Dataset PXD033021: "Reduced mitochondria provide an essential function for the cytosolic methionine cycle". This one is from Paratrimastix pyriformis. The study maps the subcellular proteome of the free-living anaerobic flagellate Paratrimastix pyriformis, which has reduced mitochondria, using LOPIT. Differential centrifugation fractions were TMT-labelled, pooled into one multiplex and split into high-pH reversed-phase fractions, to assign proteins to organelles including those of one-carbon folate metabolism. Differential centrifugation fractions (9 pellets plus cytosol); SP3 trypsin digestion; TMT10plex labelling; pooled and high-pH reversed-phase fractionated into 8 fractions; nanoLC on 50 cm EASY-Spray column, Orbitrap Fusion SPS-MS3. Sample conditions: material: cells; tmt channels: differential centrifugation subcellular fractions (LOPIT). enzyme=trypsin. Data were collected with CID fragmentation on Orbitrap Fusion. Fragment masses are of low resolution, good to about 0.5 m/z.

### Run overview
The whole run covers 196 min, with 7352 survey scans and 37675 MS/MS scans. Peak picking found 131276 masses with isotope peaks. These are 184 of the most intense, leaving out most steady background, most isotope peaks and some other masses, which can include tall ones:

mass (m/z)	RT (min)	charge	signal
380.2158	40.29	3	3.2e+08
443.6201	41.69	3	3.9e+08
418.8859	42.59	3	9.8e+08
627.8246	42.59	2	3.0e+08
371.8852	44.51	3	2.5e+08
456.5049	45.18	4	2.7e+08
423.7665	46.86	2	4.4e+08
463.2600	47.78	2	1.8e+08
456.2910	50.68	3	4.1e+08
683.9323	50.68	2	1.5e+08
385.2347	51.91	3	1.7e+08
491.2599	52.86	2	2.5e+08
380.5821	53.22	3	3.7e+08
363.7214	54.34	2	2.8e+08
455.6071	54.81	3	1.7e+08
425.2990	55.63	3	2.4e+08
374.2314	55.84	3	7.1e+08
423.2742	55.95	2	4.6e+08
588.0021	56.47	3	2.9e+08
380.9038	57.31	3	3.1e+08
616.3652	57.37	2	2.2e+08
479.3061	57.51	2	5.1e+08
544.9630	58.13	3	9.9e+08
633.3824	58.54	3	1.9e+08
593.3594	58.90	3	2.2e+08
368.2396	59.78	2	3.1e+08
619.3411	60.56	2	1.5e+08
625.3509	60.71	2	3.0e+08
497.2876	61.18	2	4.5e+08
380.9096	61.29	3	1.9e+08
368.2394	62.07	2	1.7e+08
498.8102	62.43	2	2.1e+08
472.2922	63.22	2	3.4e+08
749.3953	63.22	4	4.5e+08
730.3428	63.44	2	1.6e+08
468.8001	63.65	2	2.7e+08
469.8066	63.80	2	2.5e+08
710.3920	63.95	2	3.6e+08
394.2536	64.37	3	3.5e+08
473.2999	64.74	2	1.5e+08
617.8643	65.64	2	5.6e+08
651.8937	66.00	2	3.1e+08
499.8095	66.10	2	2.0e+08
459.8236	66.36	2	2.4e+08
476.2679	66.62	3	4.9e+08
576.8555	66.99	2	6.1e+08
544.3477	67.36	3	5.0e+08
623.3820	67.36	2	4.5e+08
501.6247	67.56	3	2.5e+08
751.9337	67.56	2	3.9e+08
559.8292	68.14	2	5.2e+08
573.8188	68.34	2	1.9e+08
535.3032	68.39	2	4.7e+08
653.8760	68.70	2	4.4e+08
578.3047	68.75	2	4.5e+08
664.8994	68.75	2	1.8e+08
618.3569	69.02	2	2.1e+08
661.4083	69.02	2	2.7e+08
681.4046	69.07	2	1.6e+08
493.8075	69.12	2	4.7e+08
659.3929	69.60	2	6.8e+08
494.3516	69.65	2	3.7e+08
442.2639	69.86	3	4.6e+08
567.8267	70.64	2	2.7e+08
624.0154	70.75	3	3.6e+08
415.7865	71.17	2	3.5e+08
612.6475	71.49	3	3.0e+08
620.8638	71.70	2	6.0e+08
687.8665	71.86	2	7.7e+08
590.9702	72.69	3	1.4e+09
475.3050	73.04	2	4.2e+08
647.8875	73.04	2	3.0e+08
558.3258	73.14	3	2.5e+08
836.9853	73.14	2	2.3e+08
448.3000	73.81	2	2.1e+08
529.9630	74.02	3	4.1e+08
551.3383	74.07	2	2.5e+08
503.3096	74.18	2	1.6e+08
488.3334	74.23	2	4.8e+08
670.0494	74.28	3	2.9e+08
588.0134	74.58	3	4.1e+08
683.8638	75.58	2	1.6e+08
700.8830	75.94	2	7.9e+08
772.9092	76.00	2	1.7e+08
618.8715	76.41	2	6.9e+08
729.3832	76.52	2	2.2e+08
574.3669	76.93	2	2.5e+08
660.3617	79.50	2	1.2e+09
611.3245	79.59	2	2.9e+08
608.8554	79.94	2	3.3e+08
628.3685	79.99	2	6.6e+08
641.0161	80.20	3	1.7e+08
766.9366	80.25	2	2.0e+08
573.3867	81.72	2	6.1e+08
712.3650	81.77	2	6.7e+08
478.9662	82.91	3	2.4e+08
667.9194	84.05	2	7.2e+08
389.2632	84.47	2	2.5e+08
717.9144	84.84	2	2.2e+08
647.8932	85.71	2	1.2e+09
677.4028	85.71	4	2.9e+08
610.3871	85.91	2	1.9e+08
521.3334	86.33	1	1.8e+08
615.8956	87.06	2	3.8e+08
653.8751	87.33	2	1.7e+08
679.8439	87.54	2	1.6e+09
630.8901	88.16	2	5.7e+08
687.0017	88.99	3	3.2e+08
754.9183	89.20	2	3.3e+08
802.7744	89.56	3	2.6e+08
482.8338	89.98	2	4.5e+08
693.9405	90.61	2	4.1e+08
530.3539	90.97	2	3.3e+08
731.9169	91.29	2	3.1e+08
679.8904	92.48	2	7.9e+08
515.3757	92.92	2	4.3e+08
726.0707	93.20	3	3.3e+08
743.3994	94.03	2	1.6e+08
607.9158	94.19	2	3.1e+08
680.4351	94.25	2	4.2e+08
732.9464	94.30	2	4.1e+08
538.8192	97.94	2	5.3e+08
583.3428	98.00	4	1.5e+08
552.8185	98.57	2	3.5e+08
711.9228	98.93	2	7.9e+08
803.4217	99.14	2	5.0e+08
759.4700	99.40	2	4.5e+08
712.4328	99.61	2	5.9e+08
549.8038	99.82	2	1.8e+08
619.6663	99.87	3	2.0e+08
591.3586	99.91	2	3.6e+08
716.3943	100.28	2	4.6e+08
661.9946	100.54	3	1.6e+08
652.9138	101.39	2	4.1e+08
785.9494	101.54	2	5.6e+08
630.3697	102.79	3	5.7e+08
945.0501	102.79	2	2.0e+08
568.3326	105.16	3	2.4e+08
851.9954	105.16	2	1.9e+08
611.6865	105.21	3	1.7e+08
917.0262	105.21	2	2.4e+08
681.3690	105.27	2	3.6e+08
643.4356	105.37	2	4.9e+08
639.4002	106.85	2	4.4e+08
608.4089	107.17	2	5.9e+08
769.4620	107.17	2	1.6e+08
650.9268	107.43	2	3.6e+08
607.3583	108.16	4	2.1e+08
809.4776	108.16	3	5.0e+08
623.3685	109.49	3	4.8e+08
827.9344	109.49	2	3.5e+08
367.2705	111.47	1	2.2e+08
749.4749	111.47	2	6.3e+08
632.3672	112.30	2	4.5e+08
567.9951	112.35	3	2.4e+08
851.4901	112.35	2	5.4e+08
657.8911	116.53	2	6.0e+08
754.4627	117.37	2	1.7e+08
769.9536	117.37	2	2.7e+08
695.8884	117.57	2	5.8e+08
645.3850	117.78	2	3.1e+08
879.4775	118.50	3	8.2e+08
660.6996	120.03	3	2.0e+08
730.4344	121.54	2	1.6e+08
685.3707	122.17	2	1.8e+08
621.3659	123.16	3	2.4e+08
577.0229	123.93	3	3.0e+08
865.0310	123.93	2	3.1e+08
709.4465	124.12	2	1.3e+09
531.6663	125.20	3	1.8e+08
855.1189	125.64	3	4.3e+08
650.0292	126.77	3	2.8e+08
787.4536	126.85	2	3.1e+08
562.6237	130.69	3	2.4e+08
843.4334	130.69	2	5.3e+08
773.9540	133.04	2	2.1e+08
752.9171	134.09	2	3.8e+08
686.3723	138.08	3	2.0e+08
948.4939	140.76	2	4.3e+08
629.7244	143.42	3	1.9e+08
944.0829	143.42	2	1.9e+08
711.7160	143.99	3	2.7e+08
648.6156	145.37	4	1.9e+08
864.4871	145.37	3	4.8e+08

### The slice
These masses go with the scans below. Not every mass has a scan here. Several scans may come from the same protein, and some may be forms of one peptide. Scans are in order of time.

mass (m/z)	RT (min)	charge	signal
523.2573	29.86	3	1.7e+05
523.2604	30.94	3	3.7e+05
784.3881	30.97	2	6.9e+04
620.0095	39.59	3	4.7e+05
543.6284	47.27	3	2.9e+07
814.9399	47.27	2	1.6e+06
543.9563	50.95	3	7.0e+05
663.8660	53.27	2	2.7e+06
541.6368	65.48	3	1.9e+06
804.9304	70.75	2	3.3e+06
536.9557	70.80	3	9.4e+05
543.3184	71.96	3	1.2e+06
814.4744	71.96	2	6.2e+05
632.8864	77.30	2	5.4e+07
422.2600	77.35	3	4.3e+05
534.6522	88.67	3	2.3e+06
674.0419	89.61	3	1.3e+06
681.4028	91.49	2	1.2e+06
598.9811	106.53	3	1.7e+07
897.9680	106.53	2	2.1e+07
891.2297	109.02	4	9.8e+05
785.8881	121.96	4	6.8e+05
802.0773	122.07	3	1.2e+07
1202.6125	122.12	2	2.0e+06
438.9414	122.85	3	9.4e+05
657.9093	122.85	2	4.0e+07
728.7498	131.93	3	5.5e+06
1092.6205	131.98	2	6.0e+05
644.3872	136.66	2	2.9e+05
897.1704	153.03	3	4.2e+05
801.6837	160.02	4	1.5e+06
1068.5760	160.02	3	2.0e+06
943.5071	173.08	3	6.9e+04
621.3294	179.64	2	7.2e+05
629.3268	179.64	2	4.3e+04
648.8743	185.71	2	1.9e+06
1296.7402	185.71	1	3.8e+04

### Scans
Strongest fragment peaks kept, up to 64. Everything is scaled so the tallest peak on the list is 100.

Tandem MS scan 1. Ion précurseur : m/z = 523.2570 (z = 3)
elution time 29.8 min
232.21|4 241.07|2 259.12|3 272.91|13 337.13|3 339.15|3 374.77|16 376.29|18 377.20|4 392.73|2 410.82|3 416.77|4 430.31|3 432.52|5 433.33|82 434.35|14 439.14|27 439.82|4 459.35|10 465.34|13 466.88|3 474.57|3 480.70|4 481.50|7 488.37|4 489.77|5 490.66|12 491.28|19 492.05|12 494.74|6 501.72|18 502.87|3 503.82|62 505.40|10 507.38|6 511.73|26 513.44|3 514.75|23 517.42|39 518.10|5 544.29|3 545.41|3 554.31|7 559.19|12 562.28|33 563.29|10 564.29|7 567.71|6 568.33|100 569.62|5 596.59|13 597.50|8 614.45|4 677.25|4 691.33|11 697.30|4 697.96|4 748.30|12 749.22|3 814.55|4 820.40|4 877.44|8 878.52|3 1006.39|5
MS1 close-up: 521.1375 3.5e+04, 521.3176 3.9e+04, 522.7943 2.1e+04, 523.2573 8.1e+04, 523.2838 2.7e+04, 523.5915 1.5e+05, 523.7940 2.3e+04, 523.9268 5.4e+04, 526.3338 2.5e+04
Annotation: y1 at 376.29 | y2 at 433.33 | y3 at 562.28 | y4 at 691.33 | y5 at 820.40 | y10++ at 697.30 | y10+++ at 465.34 | b6 at 677.25 | b6++ at 339.15 | b7 at 748.30 | b7++ at 374.77 | b8 at 877.44 | b8++ at 439.14 | b9 at 1006.39 | b9++ at 503.82 | b10++ at 568.33 | b11++ at 596.59 | y3-H2O at 544.29 | b10-H2O++ at 559.19 | parent-H2O+++ at 517.42 | y1 iso1 at 377.20 | y2 iso1 at 434.35 | y3 iso1 at 563.29 | b7 iso1 at 749.22 | b8 iso1 at 878.52
Peptide: SSHDHLAEEEGK(+229.16) (very high)

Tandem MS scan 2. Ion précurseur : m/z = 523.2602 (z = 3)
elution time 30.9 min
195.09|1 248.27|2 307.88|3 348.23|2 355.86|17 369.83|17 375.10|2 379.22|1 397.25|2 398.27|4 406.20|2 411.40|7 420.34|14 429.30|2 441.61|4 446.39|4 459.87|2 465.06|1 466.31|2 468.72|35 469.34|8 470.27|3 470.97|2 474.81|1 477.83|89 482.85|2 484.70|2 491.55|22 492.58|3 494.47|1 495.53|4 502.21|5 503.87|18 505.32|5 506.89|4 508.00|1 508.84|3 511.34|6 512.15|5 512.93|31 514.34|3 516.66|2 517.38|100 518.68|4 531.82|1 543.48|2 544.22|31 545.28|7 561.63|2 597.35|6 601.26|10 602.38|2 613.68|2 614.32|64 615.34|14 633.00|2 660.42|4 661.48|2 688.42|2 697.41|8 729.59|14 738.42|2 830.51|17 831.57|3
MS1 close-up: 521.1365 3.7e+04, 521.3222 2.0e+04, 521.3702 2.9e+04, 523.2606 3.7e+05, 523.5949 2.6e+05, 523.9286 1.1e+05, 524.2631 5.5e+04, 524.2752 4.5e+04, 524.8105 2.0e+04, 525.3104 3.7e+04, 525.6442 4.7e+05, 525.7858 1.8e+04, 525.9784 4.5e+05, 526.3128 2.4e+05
Annotation: y4 at 446.39 | y5 at 517.38 | y6 at 614.32 | y6++ at 307.88 | y7 at 729.59 | y8 at 830.51 | y10++ at 512.93 | b3 at 544.22 | b4 at 601.26 | b5 at 738.42 | b5++ at 369.83 | b6++ at 420.34 | b7++ at 477.83 | b11++ at 633.00 | b12++ at 697.41 | y10-H2O++ at 503.87 | b7-H2O++ at 468.72 | b3 iso1 at 545.28 | b4 iso1 at 602.38 | y6 iso1 at 615.34 | y8 iso1 at 831.57
Peptide: (+229.16)-AQDGHTDPAAAER (very high)

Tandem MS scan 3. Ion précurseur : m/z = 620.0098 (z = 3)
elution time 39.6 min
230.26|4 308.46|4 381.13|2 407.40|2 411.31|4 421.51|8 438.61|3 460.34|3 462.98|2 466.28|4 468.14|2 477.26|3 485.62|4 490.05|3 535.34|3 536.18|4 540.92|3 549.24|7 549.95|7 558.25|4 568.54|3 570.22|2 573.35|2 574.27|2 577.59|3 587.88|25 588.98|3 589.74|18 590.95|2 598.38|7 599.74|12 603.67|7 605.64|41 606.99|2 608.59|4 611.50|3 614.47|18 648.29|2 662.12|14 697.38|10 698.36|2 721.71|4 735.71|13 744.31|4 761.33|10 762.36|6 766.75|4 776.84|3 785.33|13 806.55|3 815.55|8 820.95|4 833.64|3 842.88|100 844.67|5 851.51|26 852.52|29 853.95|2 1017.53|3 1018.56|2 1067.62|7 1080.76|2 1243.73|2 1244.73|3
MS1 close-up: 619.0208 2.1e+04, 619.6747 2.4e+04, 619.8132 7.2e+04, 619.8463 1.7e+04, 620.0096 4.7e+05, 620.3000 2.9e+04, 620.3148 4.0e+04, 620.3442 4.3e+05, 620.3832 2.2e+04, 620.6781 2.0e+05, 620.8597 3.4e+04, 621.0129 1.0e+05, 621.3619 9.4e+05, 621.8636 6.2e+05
Annotation: y4 at 536.18 | y6 at 761.33 | y8 at 1017.53 | y10 at 1243.73 | b2++ at 230.26 | b5++ at 421.51 | b7++ at 549.24 | b9++ at 662.12 | b10++ at 735.71 | b11++ at 785.33 | b12++ at 842.88 | y6 iso1 at 762.36 | y8 iso1 at 1018.56
Peptide: TK(+229.16)RPEQQPQFVDR (very high)

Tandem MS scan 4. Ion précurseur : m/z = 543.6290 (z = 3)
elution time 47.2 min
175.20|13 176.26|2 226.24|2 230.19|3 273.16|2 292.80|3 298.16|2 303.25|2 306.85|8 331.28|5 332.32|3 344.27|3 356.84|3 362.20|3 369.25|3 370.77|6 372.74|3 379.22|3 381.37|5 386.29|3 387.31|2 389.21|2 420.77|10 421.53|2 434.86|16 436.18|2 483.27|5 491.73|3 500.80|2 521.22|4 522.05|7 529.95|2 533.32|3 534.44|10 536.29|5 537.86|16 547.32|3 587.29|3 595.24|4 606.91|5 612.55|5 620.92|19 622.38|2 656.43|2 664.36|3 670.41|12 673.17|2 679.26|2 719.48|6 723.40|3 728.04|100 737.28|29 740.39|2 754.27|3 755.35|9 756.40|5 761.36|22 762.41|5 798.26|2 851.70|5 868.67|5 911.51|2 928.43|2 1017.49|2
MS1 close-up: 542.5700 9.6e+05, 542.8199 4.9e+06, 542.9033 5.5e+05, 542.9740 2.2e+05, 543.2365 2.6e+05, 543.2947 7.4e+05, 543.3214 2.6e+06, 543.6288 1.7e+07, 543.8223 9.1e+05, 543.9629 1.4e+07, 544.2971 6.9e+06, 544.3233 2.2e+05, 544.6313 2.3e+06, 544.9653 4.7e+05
Against scan 3, the neutral mass is about 229.14 Da lighter. The peaks in common include that scan's y4 and y6. Moved by the same mass, divided by the ion's charge: that scan's b7++ to 434.86 (b5++ here), b9++ to 547.32 (b7++ here), b10++ to 620.92 (b8++ here), b11++ to 670.41 (b9++ here), b12++ to 728.04 (b10++ here).
Annotation: y1 at 175.20 | y4 at 536.29 | y5 at 664.36 | y6 at 761.36 | y6++ at 381.37 | b1 at 386.29 | b4 at 740.39 | b5 at 868.67 | b5++ at 434.86 | b7++ at 547.32 | b8++ at 620.92 | b9++ at 670.41 | b10++ at 728.04 | y2-NH3 at 273.16 | b4-NH3 at 723.40 | parent-H2O+++ at 537.86 | y6 iso1 at 762.41
Peptide: (+229.16)-RPEQQPQFVDR (very high)

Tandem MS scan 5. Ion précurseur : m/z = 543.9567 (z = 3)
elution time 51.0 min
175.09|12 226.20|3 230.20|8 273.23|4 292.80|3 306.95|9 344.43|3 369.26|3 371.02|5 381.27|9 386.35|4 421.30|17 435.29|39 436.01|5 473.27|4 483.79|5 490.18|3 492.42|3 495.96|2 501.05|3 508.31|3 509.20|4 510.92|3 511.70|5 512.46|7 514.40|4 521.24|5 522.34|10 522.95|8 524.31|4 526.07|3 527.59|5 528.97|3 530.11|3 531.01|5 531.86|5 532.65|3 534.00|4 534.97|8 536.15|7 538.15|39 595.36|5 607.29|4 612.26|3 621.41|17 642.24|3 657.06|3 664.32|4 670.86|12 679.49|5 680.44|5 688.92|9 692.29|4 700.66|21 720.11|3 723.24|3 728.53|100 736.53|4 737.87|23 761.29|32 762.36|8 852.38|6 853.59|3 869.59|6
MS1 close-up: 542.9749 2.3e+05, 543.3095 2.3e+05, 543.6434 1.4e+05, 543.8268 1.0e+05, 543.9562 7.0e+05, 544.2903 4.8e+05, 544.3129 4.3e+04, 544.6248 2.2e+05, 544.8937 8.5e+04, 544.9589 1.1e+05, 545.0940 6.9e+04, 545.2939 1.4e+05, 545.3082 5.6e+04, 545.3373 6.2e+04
Compared with scan 4, the neutral mass is about 0.98 Da heavier. Shared peaks include that scan's b5++, b8++, b9++, b10++, y1, y5, y6 and y6++.
Annotation: y1 at 175.09 | y5 at 664.32 | y6 at 761.29 | y6++ at 381.27 | b1 at 386.35 | b3++ at 306.95 | b5++ at 435.29 | b8++ at 621.41 | b9++ at 670.86 | b10++ at 728.53 | parent-H2O+++ at 538.15 | y6 iso1 at 762.36
Peptide: (+229.16)-RPEQQ(+0.98)PQFVDR (moderate); or (+229.16)-RPEQ(+0.98)QPQFVDR (very low)

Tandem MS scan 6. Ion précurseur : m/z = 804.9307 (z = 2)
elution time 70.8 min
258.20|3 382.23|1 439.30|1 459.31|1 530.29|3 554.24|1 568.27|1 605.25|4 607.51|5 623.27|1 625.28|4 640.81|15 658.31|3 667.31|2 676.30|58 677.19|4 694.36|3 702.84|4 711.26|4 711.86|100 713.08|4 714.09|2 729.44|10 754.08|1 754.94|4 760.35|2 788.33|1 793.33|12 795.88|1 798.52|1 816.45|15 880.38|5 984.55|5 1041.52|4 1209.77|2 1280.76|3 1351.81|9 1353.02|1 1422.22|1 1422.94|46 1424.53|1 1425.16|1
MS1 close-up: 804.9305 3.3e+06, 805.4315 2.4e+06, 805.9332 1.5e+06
Annotation: y3 at 258.20 | y8 at 625.28 | y10 at 793.33 | y11 at 880.38 | b3 at 459.31 | b4 at 530.29 | b5 at 658.31 | b6 at 729.44 | b7 at 816.45 | b9 at 984.55 | b10 at 1041.52 | b13 at 1280.76 | b14 at 1351.81 | b15 at 1422.94 | b6-H2O at 711.26
Peptide: (+229.16)-SAAAQASPAGPAAAAPA (very high)

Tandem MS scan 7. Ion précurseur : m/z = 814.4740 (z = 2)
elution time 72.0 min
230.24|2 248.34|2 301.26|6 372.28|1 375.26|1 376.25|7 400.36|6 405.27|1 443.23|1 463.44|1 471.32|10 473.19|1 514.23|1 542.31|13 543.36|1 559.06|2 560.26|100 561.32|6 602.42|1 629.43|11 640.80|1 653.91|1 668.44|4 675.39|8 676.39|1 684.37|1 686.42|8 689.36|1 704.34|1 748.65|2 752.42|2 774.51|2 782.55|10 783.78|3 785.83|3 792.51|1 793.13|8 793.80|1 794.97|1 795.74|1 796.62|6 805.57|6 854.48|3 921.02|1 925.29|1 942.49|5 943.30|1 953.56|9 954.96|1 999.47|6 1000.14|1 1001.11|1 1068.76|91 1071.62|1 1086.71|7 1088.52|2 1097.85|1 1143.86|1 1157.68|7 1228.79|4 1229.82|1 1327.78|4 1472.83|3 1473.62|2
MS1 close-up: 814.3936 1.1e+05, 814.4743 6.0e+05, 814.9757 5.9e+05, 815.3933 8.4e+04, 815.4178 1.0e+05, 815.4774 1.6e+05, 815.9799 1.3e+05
Annotation: y1 at 376.25 | y3 at 560.26 | y4 at 675.39 | y5 at 774.51 | y7 at 942.49 | y8 at 999.47 | y9 at 1086.71 | y10 at 1157.68 | y11 at 1228.79 | y12 at 1327.78 | b1 at 301.26 | b2 at 400.36 | b3 at 471.32 | b4 at 542.31 | b5 at 629.43 | b6 at 686.42 | b8 at 854.48 | b9 at 953.56 | b10 at 1068.76 | b6-H2O at 668.44 | parent-H2O++ at 805.57 | y3 iso1 at 561.32 | y4 iso1 at 676.39 | y7 iso1 at 943.30 | y11 iso1 at 1229.82
Peptide: (+229.16)-AVAASGPAVDPSK(+229.16) (very high)

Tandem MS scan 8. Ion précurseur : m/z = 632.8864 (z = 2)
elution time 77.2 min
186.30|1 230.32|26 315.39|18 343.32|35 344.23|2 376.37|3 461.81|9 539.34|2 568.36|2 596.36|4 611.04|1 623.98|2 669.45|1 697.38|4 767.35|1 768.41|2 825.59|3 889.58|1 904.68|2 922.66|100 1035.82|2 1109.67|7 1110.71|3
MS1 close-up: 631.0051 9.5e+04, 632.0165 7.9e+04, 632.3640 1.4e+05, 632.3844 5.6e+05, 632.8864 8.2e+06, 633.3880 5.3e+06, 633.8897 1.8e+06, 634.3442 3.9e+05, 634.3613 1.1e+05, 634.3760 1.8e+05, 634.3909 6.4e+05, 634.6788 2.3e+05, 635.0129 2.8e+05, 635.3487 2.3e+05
Annotation: y1 at 376.37 | y2 at 539.34 | y3 at 596.36 | y4 at 697.38 | y6 at 825.59 | y7 at 922.66 | y7++ at 461.81 | b1 at 343.32 | b4 at 568.36 | b5 at 669.45 | b7 at 889.58 | a1 at 315.39 | parent-H2O++ at 623.98
Peptide: (+229.16)-IPGATGYK(+229.16) (very high)

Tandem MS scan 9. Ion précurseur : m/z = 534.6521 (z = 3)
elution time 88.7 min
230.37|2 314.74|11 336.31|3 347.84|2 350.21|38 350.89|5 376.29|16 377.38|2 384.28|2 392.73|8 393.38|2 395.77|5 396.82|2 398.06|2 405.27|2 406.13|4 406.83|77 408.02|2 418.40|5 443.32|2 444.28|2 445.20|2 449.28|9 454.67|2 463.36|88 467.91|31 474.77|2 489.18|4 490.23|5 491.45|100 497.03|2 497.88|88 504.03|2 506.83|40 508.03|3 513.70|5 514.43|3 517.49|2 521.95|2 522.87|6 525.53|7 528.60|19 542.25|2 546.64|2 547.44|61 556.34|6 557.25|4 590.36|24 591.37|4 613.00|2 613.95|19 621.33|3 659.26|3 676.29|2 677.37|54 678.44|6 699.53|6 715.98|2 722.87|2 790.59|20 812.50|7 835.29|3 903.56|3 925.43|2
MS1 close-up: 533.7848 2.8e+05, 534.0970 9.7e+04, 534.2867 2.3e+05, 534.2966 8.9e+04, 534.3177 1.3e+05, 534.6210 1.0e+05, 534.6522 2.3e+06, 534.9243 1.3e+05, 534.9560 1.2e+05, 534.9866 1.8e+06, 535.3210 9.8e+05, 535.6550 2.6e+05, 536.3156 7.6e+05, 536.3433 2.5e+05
Annotation: y1 at 376.29 | y2 at 491.45 | y3 at 590.36 | y4 at 677.37 | y5 at 790.59 | y5++ at 395.77 | y6 at 903.56 | b2 at 514.43 | b3++ at 314.74 | b4 at 699.53 | b4++ at 350.21 | b5 at 812.50 | b5++ at 406.83 | b6++ at 463.36 | b7++ at 506.83 | b8++ at 556.34 | b7-H2O++ at 497.88 | b8-H2O++ at 547.44 | parent-H2O+++ at 528.60 | y3 iso1 at 591.37 | y4 iso1 at 678.44
Peptide: (+229.16)-FHNALLSVDK(+229.16) (very high)

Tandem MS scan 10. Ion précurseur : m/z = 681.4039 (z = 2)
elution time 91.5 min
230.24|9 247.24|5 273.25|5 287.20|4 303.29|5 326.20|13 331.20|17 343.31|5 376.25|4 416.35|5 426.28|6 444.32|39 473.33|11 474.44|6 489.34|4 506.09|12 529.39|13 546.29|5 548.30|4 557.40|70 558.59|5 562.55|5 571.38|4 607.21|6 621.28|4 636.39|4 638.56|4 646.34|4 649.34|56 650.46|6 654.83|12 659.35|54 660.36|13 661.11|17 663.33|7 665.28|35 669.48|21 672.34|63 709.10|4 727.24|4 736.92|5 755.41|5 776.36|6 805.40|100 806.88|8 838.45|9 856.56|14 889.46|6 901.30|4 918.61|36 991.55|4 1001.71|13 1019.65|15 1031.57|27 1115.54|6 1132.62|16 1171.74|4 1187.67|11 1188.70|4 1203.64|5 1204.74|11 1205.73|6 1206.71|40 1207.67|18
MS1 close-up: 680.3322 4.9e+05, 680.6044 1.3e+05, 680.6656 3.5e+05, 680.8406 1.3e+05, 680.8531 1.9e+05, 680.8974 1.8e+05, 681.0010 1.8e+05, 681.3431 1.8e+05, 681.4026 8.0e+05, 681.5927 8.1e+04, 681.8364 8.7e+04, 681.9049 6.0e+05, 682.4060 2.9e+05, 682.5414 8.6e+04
Annotation: y3 at 343.31 | y4 at 506.09 | y7 at 805.40 | y8 at 918.61 | y9 at 1031.57 | b1 at 331.20 | b2 at 444.32 | b3 at 557.40 | b5 at 755.41 | b6 at 856.56 | b7 at 1019.65 | b9 at 1187.67 | y3-NH3 at 326.20 | y4-NH3 at 489.34 | b2-H2O at 426.28 | b4-H2O at 636.39 | b6-H2O at 838.45 | b7-H2O at 1001.71 | a1 at 303.29 | a2 at 416.35 | a3 at 529.39 | parent-H2O++ at 672.34 | b3 iso1 at 558.59 | b9 iso1 at 1188.70
Peptide: (+229.16)-TLLPTTYPAR (very high)

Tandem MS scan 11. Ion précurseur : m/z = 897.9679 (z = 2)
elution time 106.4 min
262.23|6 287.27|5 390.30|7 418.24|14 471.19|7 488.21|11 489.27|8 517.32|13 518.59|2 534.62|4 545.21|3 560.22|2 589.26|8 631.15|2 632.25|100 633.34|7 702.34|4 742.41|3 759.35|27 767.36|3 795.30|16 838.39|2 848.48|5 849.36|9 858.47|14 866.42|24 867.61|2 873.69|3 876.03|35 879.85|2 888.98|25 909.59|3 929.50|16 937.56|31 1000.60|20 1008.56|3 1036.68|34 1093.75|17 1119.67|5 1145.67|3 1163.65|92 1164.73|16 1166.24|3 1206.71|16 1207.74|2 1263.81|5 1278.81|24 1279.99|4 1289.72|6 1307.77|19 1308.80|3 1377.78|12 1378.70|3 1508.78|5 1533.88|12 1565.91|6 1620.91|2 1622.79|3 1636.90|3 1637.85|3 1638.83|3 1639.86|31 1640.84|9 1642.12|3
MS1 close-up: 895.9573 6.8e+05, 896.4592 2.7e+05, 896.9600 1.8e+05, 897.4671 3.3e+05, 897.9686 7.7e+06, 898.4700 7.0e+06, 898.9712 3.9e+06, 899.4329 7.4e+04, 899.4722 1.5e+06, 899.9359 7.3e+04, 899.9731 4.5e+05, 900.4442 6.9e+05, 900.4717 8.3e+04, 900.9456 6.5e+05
Annotation: y2 at 262.23 | y4 at 488.21 | y5 at 589.26 | y6 at 702.34 | y7 at 759.35 | y8 at 858.47 | y9 at 929.50 | y10 at 1000.60 | y11 at 1163.65 | y12 at 1278.81 | y13 at 1377.78 | y14 at 1508.78 | b1 at 287.27 | b2 at 418.24 | b3 at 517.32 | b4 at 632.25 | b5 at 795.30 | b6 at 866.42 | b7 at 937.56 | b8 at 1036.68 | b9 at 1093.75 | b10 at 1206.71 | b11 at 1307.77 | b13 at 1533.88 | b14 at 1620.91 | y4-NH3 at 471.19 | y7-NH3 at 742.41 | y11-H2O at 1145.67 | b6-H2O at 848.48 | b11-H2O at 1289.72 | a2 at 390.30 | a5 at 767.36 | a6 at 838.39 | a7 at 909.59 | a8 at 1008.56 | parent-H2O++ at 888.98 | b4 iso1 at 633.34 | b6 iso1 at 867.61 | y11 iso1 at 1164.73 | b10 iso1 at 1207.74 | y12 iso1 at 1279.99 | b11 iso1 at 1308.80 | y13 iso1 at 1378.70
Peptide: (+229.16)-GMVDYAAVGLTPESR (very high)

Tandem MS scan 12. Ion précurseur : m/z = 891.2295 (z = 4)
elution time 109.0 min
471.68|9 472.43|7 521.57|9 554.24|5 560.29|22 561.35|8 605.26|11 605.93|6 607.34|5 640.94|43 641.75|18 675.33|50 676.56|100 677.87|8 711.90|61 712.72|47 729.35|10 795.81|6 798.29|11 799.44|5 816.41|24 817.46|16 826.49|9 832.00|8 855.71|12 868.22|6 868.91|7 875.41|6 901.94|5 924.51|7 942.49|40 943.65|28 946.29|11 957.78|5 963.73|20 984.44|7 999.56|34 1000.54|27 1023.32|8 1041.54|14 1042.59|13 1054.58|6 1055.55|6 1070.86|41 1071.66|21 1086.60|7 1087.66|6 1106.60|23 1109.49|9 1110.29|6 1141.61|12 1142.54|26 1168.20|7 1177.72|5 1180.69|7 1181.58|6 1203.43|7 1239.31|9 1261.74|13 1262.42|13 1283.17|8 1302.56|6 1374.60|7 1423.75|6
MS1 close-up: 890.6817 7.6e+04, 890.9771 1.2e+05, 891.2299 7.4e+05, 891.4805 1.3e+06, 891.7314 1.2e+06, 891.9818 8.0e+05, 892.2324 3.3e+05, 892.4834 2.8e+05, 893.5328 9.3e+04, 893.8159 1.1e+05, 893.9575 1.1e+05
Compared with scan 7, the neutral mass is about 1933.96 Da heavier. Recurring here: that scan's y3, y4, y7, y8 and y9.
Annotation: y3 at 560.29 | y4 at 675.33 | y7 at 942.49 | y7++ at 471.68 | y8 at 999.56 | y9 at 1086.60 | y22++ at 1070.86 | y24++ at 1141.61 | b6 at 729.35 | b7 at 816.41 | b9 at 984.44 | b10 at 1041.54 | b12++ at 605.26 | b13++ at 640.94 | b14++ at 676.56 | b15++ at 711.90 | b21++ at 946.29 | y7-H2O at 924.51 | y3 iso1 at 561.35 | b7 iso1 at 817.46 | y7 iso1 at 943.65 | y8 iso1 at 1000.54 | y9 iso1 at 1087.66
Peptide: (+229.16)-SAAAQASPAGPAAAAPAASAATATAVAASGPAVDPSK(+229.16) (high)

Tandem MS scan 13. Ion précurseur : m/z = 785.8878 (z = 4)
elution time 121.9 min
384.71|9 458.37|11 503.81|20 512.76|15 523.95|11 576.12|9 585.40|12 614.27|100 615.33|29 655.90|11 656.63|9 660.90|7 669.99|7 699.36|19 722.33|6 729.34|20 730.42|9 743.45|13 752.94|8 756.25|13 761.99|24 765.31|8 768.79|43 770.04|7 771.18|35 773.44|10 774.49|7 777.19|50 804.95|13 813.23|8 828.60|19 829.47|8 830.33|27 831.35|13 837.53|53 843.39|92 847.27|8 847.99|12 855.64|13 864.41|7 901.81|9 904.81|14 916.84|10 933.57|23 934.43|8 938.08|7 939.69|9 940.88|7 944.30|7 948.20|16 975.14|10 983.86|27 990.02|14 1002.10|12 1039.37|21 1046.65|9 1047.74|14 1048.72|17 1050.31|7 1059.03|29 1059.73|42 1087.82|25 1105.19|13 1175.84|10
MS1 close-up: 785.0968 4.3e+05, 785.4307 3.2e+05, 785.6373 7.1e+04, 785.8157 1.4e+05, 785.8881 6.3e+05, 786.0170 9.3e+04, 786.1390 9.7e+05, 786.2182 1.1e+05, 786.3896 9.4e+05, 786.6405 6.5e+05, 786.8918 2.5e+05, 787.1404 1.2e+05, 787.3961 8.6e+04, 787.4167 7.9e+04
Against scan 2, the neutral mass is about 1572.76 Da heavier. Recurring here: scan 2's y6, y7, y8 and y10++.
Annotation: y6 at 614.27 | y7 at 729.34 | y8 at 830.33 | y10++ at 512.76 | y13++ at 669.99 | y14++ at 743.45 | y18++ at 948.20 | b3 at 585.40 | b4 at 699.36 | b6 at 933.57 | b7 at 1046.65 | b13++ at 828.60 | b17++ at 1059.03 | b18++ at 1087.82 | b19+++ at 771.18 | b21+++ at 843.39 | y8-NH3 at 813.23 | y13-H2O++ at 660.90 | y6 iso1 at 615.33 | y7 iso1 at 730.42 | y8 iso1 at 831.35 | b6 iso1 at 934.43
Peptide: (+229.16)-ELLNSFLEASNHAFAQDGHTDPAAAER (very high)

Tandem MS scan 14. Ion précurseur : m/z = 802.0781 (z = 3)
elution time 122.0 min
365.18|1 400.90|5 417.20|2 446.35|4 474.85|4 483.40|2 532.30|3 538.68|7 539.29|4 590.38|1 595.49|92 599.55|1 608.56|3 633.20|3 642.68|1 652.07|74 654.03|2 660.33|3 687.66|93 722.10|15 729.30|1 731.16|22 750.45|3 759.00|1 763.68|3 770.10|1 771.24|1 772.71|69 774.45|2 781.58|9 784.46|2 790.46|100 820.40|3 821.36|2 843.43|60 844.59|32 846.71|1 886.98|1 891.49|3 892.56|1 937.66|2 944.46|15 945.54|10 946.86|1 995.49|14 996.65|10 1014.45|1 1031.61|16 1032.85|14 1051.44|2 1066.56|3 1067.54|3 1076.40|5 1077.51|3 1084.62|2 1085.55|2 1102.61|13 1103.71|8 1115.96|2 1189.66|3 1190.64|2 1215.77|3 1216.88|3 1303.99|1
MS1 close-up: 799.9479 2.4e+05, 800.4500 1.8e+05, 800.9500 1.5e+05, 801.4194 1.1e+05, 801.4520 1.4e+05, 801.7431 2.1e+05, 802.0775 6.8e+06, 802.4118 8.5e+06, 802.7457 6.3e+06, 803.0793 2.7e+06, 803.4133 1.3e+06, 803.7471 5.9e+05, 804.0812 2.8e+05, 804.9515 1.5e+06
Annotation: y3 at 417.20 | y4 at 532.30 | y5 at 633.20 | y7 at 843.43 | y8 at 944.46 | y9 at 1031.61 | y10 at 1102.61 | y11 at 1215.77 | y11++ at 608.56 | b4 at 660.33 | b5 at 820.40 | b6 at 891.49 | b8 at 1076.40 | b9 at 1189.66 | b9++ at 595.49 | b10++ at 652.07 | b11++ at 687.66 | b12++ at 731.16 | b13++ at 781.58 | y10-H2O at 1084.62 | b12-H2O++ at 722.10 | b13-H2O++ at 772.71 | b5 iso1 at 821.36 | y7 iso1 at 844.59 | b6 iso1 at 892.56 | y8 iso1 at 945.54 | b8 iso1 at 1077.51 | y10-H2O iso1 at 1085.55 | y10 iso1 at 1103.71 | b9 iso1 at 1190.64 | y11 iso1 at 1216.88
Peptide: (+229.16)-QAC(+57.02)AC(+57.02)AGQLLASTPLTDIER (high)

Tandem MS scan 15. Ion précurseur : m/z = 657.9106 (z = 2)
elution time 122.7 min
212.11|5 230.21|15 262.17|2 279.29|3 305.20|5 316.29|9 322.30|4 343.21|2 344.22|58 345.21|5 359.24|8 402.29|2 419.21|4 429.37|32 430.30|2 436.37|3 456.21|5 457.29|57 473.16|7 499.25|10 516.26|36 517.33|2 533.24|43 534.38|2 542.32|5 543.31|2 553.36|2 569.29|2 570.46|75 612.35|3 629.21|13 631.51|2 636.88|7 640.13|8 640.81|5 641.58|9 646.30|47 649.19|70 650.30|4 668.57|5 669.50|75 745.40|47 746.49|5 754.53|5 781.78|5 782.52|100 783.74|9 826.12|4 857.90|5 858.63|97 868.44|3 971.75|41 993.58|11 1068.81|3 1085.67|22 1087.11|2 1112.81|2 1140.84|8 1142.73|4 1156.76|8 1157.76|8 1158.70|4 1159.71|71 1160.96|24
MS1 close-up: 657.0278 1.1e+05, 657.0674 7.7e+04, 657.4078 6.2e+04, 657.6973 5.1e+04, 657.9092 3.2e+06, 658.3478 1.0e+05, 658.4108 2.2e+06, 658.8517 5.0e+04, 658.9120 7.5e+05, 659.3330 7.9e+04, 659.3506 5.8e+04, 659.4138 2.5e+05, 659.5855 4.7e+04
Annotation: y2 at 322.30 | y3 at 436.37 | y4 at 533.24 | y5 at 646.30 | y6 at 745.40 | y7 at 858.63 | y8 at 971.75 | b1 at 344.22 | b2 at 457.29 | b3 at 570.46 | b4 at 669.50 | b5 at 782.52 | b7 at 993.58 | b8 at 1140.84 | y2-NH3 at 305.20 | y3-NH3 at 419.21 | y4-NH3 at 516.26 | b3-NH3 at 553.36 | a1 at 316.29 | a2 at 429.37 | a3 at 542.32 | a5 at 754.53 | parent-H2O++ at 649.19 | y4-NH3 iso1 at 517.33 | y4 iso1 at 534.38 | y6 iso1 at 746.49
Peptide: (+229.16)-NILVLPNFR (very high)

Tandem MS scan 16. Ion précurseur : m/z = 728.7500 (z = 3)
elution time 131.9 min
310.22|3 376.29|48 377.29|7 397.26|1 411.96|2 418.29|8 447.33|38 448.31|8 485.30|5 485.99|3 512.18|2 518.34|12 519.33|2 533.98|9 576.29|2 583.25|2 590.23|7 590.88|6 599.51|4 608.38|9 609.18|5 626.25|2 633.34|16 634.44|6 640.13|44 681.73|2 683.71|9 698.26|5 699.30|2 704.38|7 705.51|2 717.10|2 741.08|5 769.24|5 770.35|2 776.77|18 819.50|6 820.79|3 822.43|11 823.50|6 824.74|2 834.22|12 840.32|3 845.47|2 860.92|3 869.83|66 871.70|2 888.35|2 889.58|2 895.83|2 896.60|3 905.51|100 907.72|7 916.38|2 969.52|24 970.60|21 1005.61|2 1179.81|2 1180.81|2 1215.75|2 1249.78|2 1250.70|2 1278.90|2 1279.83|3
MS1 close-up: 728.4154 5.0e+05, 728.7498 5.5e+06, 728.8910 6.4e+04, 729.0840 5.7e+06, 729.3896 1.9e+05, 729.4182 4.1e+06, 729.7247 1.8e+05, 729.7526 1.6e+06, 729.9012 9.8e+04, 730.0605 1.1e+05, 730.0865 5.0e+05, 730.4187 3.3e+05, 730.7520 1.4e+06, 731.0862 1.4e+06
Annotation: y1 at 376.29 | y2 at 447.33 | y3 at 518.34 | y4 at 633.34 | y5 at 704.38 | y6 at 819.50 | y8 at 1005.61 | y10 at 1215.75 | y10++ at 608.38 | b2 at 418.29 | b6 at 822.43 | b7 at 969.52 | b8++ at 533.98 | b9 at 1179.81 | b10++ at 640.13 | b11++ at 683.71 | b12++ at 741.08 | b13++ at 776.77 | b14++ at 834.22 | b15++ at 869.83 | y1 iso1 at 377.29 | y2 iso1 at 448.31 | y3 iso1 at 519.33 | y4 iso1 at 634.44 | y5 iso1 at 705.51 | b6 iso1 at 823.50
Peptide: (+229.16)-STPPPIFPLVSDADAAK(+229.16) (very high)

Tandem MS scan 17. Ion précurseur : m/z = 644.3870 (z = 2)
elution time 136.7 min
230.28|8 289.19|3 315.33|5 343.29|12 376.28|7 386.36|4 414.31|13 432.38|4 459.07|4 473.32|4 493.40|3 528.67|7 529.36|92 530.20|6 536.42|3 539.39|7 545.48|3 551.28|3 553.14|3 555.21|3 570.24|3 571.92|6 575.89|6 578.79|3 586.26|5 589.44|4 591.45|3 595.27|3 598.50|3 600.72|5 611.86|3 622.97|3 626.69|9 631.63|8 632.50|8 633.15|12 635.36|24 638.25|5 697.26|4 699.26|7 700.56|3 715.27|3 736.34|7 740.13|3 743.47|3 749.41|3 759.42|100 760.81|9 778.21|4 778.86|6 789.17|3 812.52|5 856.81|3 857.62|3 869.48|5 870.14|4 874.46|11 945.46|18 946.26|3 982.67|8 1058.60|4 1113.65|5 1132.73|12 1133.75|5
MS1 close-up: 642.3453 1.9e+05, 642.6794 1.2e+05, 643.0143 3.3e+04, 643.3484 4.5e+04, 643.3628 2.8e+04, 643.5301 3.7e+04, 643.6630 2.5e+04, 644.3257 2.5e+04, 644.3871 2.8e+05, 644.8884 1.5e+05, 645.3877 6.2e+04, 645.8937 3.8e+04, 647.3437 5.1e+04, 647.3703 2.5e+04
Annotation: y5 at 589.44 | y7 at 759.42 | y8 at 874.46 | y9 at 945.46 | b1 at 343.29 | b2 at 414.31 | b3 at 529.36 | b4 at 586.26 | b6 at 812.52 | b7 at 869.48 | b8 at 982.67 | b9 at 1113.65 | y2-NH3 at 289.19 | a1 at 315.33 | a2 at 386.36 | parent-H2O++ at 635.36 | b3 iso1 at 530.20 | y9 iso1 at 946.26
Peptide: (+229.16)-LADGLLGLMR (very high)

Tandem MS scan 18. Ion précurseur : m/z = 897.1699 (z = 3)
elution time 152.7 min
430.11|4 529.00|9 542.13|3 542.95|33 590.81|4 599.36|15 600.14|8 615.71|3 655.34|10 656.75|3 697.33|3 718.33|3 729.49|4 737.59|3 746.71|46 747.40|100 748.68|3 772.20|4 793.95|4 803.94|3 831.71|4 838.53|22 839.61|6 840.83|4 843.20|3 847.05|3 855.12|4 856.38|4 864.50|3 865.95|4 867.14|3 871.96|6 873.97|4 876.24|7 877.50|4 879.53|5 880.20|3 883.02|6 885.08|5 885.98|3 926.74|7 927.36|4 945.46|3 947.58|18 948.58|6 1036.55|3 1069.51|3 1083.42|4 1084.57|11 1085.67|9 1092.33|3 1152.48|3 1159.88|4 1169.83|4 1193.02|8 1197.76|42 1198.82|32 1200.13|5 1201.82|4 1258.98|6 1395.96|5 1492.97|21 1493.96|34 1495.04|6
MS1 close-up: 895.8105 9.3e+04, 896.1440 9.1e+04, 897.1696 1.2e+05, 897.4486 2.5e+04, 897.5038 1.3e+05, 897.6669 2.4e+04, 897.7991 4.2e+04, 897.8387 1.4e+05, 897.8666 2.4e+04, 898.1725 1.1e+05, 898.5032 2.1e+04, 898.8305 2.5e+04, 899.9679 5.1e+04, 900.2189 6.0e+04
Annotation: y8 at 838.53 | y13 at 1395.96 | y16++ at 871.96 | b5 at 729.49 | b7 at 947.58 | b8 at 1084.57 | b8++ at 542.95 | b15++ at 926.74 | y11++ or b9++ at 599.36 | y14++ or b12++ at 746.71 | b9 or y11 at 1197.76 | b12 or y14 at 1492.97 | y8 iso1 at 839.61 | b7 iso1 at 948.58 | b8 iso1 at 1085.67
Peptide: (+229.16)-LGELSFAHIPPTPFDPALALPTR (high)

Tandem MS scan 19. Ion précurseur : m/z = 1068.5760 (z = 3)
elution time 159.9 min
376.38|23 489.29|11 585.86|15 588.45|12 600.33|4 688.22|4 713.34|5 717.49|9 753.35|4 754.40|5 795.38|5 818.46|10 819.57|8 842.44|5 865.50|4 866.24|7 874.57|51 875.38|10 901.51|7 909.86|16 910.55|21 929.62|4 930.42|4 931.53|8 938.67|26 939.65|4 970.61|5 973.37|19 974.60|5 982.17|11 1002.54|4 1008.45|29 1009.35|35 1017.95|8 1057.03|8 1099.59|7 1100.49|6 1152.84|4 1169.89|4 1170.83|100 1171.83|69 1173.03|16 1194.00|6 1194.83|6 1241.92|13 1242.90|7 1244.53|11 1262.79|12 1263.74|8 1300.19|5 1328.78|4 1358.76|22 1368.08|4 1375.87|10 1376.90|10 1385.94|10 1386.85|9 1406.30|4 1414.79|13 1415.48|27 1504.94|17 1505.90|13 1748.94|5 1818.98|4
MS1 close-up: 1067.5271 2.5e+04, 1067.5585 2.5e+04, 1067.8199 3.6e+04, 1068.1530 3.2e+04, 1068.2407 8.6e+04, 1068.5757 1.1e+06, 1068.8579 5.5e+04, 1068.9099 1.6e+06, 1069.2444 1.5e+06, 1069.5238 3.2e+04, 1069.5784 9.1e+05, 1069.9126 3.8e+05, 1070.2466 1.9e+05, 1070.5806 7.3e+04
Annotation: y1 at 376.38 | y2 at 489.29 | y3 at 588.45 | y4 at 717.49 | y5 at 818.46 | y6 at 931.53 | y7 at 1002.54 | y9 at 1170.83 | y9++ at 585.86 | y10 at 1241.92 | y11 at 1328.78 | y12 at 1385.94 | b4 at 600.33 | b5 at 713.34 | b6 at 842.44 | b7 at 970.61 | b8 at 1099.59 | b9 at 1262.79 | b10 at 1375.87 | b11 at 1504.94 | b13++ at 874.57 | b14 at 1818.98 | b14++ at 909.86 | b15++ at 938.67 | b16++ at 982.17 | b21++ at 1194.00 | b22++ at 1244.53 | b25++ at 1414.79 | y9-H2O at 1152.84 | b13-H2O++ at 865.50 | b15-H2O++ at 929.62 | b16-H2O++ at 973.37 | b17-H2O++ at 1008.45 | b18-H2O++ at 1057.03 | b8 iso1 at 1100.49 | y9 iso1 at 1171.83 | y10 iso1 at 1242.90 | b9 iso1 at 1263.74 | b10 iso1 at 1376.90 | y12 iso1 at 1386.85 | b11 iso1 at 1505.90
Peptide: (+229.16)-GIEALEQEYLENEAGSAPAALTEVIK(+229.16) (very high)

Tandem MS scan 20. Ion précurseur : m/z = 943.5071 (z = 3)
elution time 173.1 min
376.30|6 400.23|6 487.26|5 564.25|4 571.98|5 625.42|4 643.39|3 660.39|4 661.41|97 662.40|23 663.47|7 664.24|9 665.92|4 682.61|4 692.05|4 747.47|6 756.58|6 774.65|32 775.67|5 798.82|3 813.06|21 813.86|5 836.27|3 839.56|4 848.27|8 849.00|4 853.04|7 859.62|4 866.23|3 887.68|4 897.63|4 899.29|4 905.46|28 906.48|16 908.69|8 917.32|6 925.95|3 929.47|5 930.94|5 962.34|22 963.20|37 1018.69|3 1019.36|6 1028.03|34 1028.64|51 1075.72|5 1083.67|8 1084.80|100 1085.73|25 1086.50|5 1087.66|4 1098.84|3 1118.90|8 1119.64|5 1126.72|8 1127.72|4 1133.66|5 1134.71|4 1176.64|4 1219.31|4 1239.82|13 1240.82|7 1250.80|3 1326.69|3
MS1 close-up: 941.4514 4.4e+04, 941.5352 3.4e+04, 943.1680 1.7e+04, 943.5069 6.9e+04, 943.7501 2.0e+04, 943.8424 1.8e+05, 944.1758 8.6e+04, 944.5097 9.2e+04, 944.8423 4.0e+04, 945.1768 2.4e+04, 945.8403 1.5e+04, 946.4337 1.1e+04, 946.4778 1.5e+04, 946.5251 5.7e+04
Annotation: y1 at 376.30 | y4 at 661.41 | y5 at 774.65 | y6 at 905.46 | y7 at 1018.69 | y8 at 1133.66 | b9 at 1239.82 | b10 at 1326.69 | b13++ at 813.06 | b16++ at 962.34 | b17++ at 1028.03 | b18++ at 1084.80 | y6-H2O at 887.68 | b4 or b10++ at 664.24 | y4 iso1 at 662.40 | y5 iso1 at 775.67 | y6 iso1 at 906.48 | y8 iso1 at 1134.71 | b9 iso1 at 1240.82
Peptide: (+229.16)-LM(+15.99)SSMLSMLSGQIADIMLPSTK(+229.16) (low); or (+229.16)-LMSSM(+15.99)LSMLSGQIADIMLPSTK(+229.16) (low)

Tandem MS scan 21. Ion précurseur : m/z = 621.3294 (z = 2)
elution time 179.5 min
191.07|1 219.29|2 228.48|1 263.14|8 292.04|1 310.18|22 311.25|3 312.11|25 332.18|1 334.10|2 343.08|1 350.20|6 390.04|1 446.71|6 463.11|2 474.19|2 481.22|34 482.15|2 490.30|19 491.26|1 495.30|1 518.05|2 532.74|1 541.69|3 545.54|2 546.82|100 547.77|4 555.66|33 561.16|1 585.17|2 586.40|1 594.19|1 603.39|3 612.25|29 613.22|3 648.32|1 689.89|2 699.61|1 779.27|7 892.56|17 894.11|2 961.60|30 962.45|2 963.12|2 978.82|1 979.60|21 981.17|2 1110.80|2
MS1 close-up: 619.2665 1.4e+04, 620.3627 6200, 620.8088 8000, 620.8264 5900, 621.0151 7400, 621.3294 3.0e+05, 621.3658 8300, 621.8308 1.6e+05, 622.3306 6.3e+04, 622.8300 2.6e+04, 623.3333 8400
Annotation: y2 at 263.14 | y3 at 350.20 | y4 at 463.11 | b2 at 474.19 | b5 at 779.27 | b6 at 892.56 | b7 at 979.60 | b8 at 1110.80 | b7-H2O at 961.60 | parent-H2O++ at 612.25 | b7-H2O iso1 at 962.45
Peptide: (+229.16)-LMSSMLSML (very high)

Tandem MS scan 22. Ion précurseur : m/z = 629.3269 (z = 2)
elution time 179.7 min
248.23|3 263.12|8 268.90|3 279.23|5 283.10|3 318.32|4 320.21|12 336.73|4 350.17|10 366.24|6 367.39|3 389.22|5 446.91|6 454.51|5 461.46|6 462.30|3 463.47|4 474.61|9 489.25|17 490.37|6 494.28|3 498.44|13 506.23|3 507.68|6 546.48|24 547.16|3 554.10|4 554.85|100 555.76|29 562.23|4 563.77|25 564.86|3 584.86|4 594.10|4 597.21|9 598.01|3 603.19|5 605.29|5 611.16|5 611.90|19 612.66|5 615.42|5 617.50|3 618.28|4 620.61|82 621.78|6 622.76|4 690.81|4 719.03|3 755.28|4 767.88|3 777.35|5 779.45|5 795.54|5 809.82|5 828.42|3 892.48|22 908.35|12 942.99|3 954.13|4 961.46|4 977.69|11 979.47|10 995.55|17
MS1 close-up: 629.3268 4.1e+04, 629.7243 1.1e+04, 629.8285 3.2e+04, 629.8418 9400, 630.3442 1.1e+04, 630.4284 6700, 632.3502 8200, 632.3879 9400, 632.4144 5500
Against scan 21, this peptide measures about 16.00 Da heavier. The peaks in common include that scan's y2 and y3. Shifted by that mass: that scan's b5 to 795.54, b6 to 908.35, b7 to 995.55.
Annotation: y2 at 263.12 | y3 at 350.17 | b5 at 795.54 | b6 at 908.35 | b7 at 995.55 | b5-H2O at 777.35 | parent-H2O++ at 620.61
Peptide: (+229.16)-LM(+15.99)SSMLSML (high); or (+229.16)-LMSSMLSM(+15.99)L (very low); or (+229.16)-LMSSM(+15.99)LSML (very low)

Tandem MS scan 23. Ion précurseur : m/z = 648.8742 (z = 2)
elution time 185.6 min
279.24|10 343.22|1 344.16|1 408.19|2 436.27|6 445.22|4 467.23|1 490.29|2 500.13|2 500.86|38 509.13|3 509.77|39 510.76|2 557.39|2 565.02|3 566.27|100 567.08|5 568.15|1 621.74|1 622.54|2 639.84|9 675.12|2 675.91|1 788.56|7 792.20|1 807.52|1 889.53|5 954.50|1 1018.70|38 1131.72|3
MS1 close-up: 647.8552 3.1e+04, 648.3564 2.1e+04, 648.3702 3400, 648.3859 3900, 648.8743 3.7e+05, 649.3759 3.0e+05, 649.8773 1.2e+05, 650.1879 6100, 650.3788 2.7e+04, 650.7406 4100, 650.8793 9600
Annotation: y2 at 279.24 | y3 at 408.19 | y4 at 509.13 | b1 at 343.22 | b2 at 490.29 | b5 at 788.56 | b6 at 889.53 | b7 at 1018.70 | b8 at 1131.72 | parent-H2O++ at 639.84
Peptide: (+229.16)-LFGQLTELF (very high)

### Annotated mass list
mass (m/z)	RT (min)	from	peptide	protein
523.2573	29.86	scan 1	SSHDHLAEEEGK(+229.16)	E3 ubiquitin-protein ligase HERC2 (A0ABQ8UH86)
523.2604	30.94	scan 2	(+229.16)-AQDGHTDPAAAER	E3 ubiquitin-protein ligase HERC2 (A0ABQ8UH86)
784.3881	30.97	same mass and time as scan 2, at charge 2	(+229.16)-AQDGHTDPAAAER	E3 ubiquitin-protein ligase HERC2 (A0ABQ8UH86)
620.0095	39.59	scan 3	TK(+229.16)RPEQQPQFVDR	E3 ubiquitin-protein ligase HERC2 (A0ABQ8UH86)
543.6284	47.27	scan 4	(+229.16)-RPEQQPQFVDR	E3 ubiquitin-protein ligase HERC2 (A0ABQ8UH86)
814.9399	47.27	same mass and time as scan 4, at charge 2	(+229.16)-RPEQQPQFVDR	E3 ubiquitin-protein ligase HERC2 (A0ABQ8UH86)
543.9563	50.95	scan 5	(+229.16)-RPEQQ(+0.98)PQFVDR (site uncertain)	E3 ubiquitin-protein ligase HERC2 (A0ABQ8UH86)
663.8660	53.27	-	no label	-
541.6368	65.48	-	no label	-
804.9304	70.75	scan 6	(+229.16)-SAAAQASPAGPAAAAPA	E3 ubiquitin-protein ligase HERC2 (A0ABQ8UH86)
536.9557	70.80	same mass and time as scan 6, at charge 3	(+229.16)-SAAAQASPAGPAAAAPA	E3 ubiquitin-protein ligase HERC2 (A0ABQ8UH86)
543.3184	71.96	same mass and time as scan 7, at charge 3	(+229.16)-AVAASGPAVDPSK(+229.16)	E3 ubiquitin-protein ligase HERC2 (A0ABQ8UH86)
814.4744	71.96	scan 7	(+229.16)-AVAASGPAVDPSK(+229.16)	E3 ubiquitin-protein ligase HERC2 (A0ABQ8UH86)
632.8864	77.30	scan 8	(+229.16)-IPGATGYK(+229.16)	E3 ubiquitin-protein ligase HERC2 (A0ABQ8UH86)
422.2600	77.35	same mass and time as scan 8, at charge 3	(+229.16)-IPGATGYK(+229.16)	E3 ubiquitin-protein ligase HERC2 (A0ABQ8UH86)
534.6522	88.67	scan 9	(+229.16)-FHNALLSVDK(+229.16)	E3 ubiquitin-protein ligase HERC2 (A0ABQ8UH86)
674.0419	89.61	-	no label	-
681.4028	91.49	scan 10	(+229.16)-TLLPTTYPAR	E3 ubiquitin-protein ligase HERC2 (A0ABQ8UH86)
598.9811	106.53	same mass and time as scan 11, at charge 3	(+229.16)-GMVDYAAVGLTPESR	E3 ubiquitin-protein ligase HERC2 (A0ABQ8UH86)
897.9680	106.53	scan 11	(+229.16)-GMVDYAAVGLTPESR	E3 ubiquitin-protein ligase HERC2 (A0ABQ8UH86)
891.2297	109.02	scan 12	(+229.16)-SAAAQASPAGPAAAAPAASAATATAVAASGPAVDPSK(+229.16)	E3 ubiquitin-protein ligase HERC2 (A0ABQ8UH86)
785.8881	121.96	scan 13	(+229.16)-ELLNSFLEASNHAFAQDGHTDPAAAER	E3 ubiquitin-protein ligase HERC2 (A0ABQ8UH86)
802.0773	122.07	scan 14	(+229.16)-QAC(+57.02)AC(+57.02)AGQLLASTPLTDIER	E3 ubiquitin-protein ligase HERC2 (A0ABQ8UH86)
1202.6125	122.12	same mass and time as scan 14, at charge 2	(+229.16)-QAC(+57.02)AC(+57.02)AGQLLASTPLTDIER	E3 ubiquitin-protein ligase HERC2 (A0ABQ8UH86)
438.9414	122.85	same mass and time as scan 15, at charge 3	(+229.16)-NILVLPNFR	E3 ubiquitin-protein ligase HERC2 (A0ABQ8UH86)
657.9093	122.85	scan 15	(+229.16)-NILVLPNFR	E3 ubiquitin-protein ligase HERC2 (A0ABQ8UH86)
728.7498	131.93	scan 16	(+229.16)-STPPPIFPLVSDADAAK(+229.16)	E3 ubiquitin-protein ligase HERC2 (A0ABQ8UH86)
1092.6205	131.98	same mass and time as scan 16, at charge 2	(+229.16)-STPPPIFPLVSDADAAK(+229.16)	E3 ubiquitin-protein ligase HERC2 (A0ABQ8UH86)
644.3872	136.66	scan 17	(+229.16)-LADGLLGLMR	E3 ubiquitin-protein ligase HERC2 (A0ABQ8UH86)
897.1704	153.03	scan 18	(+229.16)-LGELSFAHIPPTPFDPALALPTR	E3 ubiquitin-protein ligase HERC2 (A0ABQ8UH86)
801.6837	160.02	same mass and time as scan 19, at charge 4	(+229.16)-GIEALEQEYLENEAGSAPAALTEVIK(+229.16)	E3 ubiquitin-protein ligase HERC2 (A0ABQ8UH86)
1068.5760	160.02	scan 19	(+229.16)-GIEALEQEYLENEAGSAPAALTEVIK(+229.16)	E3 ubiquitin-protein ligase HERC2 (A0ABQ8UH86)
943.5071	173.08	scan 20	(+229.16)-LM(+15.99)SSMLSMLSGQIADIMLPSTK(+229.16) (site uncertain)	E3 ubiquitin-protein ligase HERC2 (A0ABQ8UH86)
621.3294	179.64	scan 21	(+229.16)-LMSSMLSML	E3 ubiquitin-protein ligase HERC2 (A0ABQ8UH86)
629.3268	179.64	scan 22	(+229.16)-LM(+15.99)SSMLSML (site uncertain)	E3 ubiquitin-protein ligase HERC2 (A0ABQ8UH86)
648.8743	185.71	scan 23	(+229.16)-LFGQLTELF	E3 ubiquitin-protein ligase HERC2 (A0ABQ8UH86)
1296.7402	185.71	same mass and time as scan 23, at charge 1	(+229.16)-LFGQLTELF	E3 ubiquitin-protein ligase HERC2 (A0ABQ8UH86)

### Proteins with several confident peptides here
- Scans 1, 2, 3, 4, 5, 6, 7, 8, 9, 10, 11, 12, 13, 14, 15, 16, 17, 18, 19, 20, 21, 22 and 23: 21 peptides of E3 ubiquitin-protein ligase HERC2 (PAPYR_6903, A0ABQ8UH86). These scans cover residues 72-83, 93-102, 106-131, 168-190, 208-216, 231-240, 252-266, 322-348, 355-376, 378-414, 502-511, 550-562, 616-641, 658-665 and 758-777 of its 4214 residues.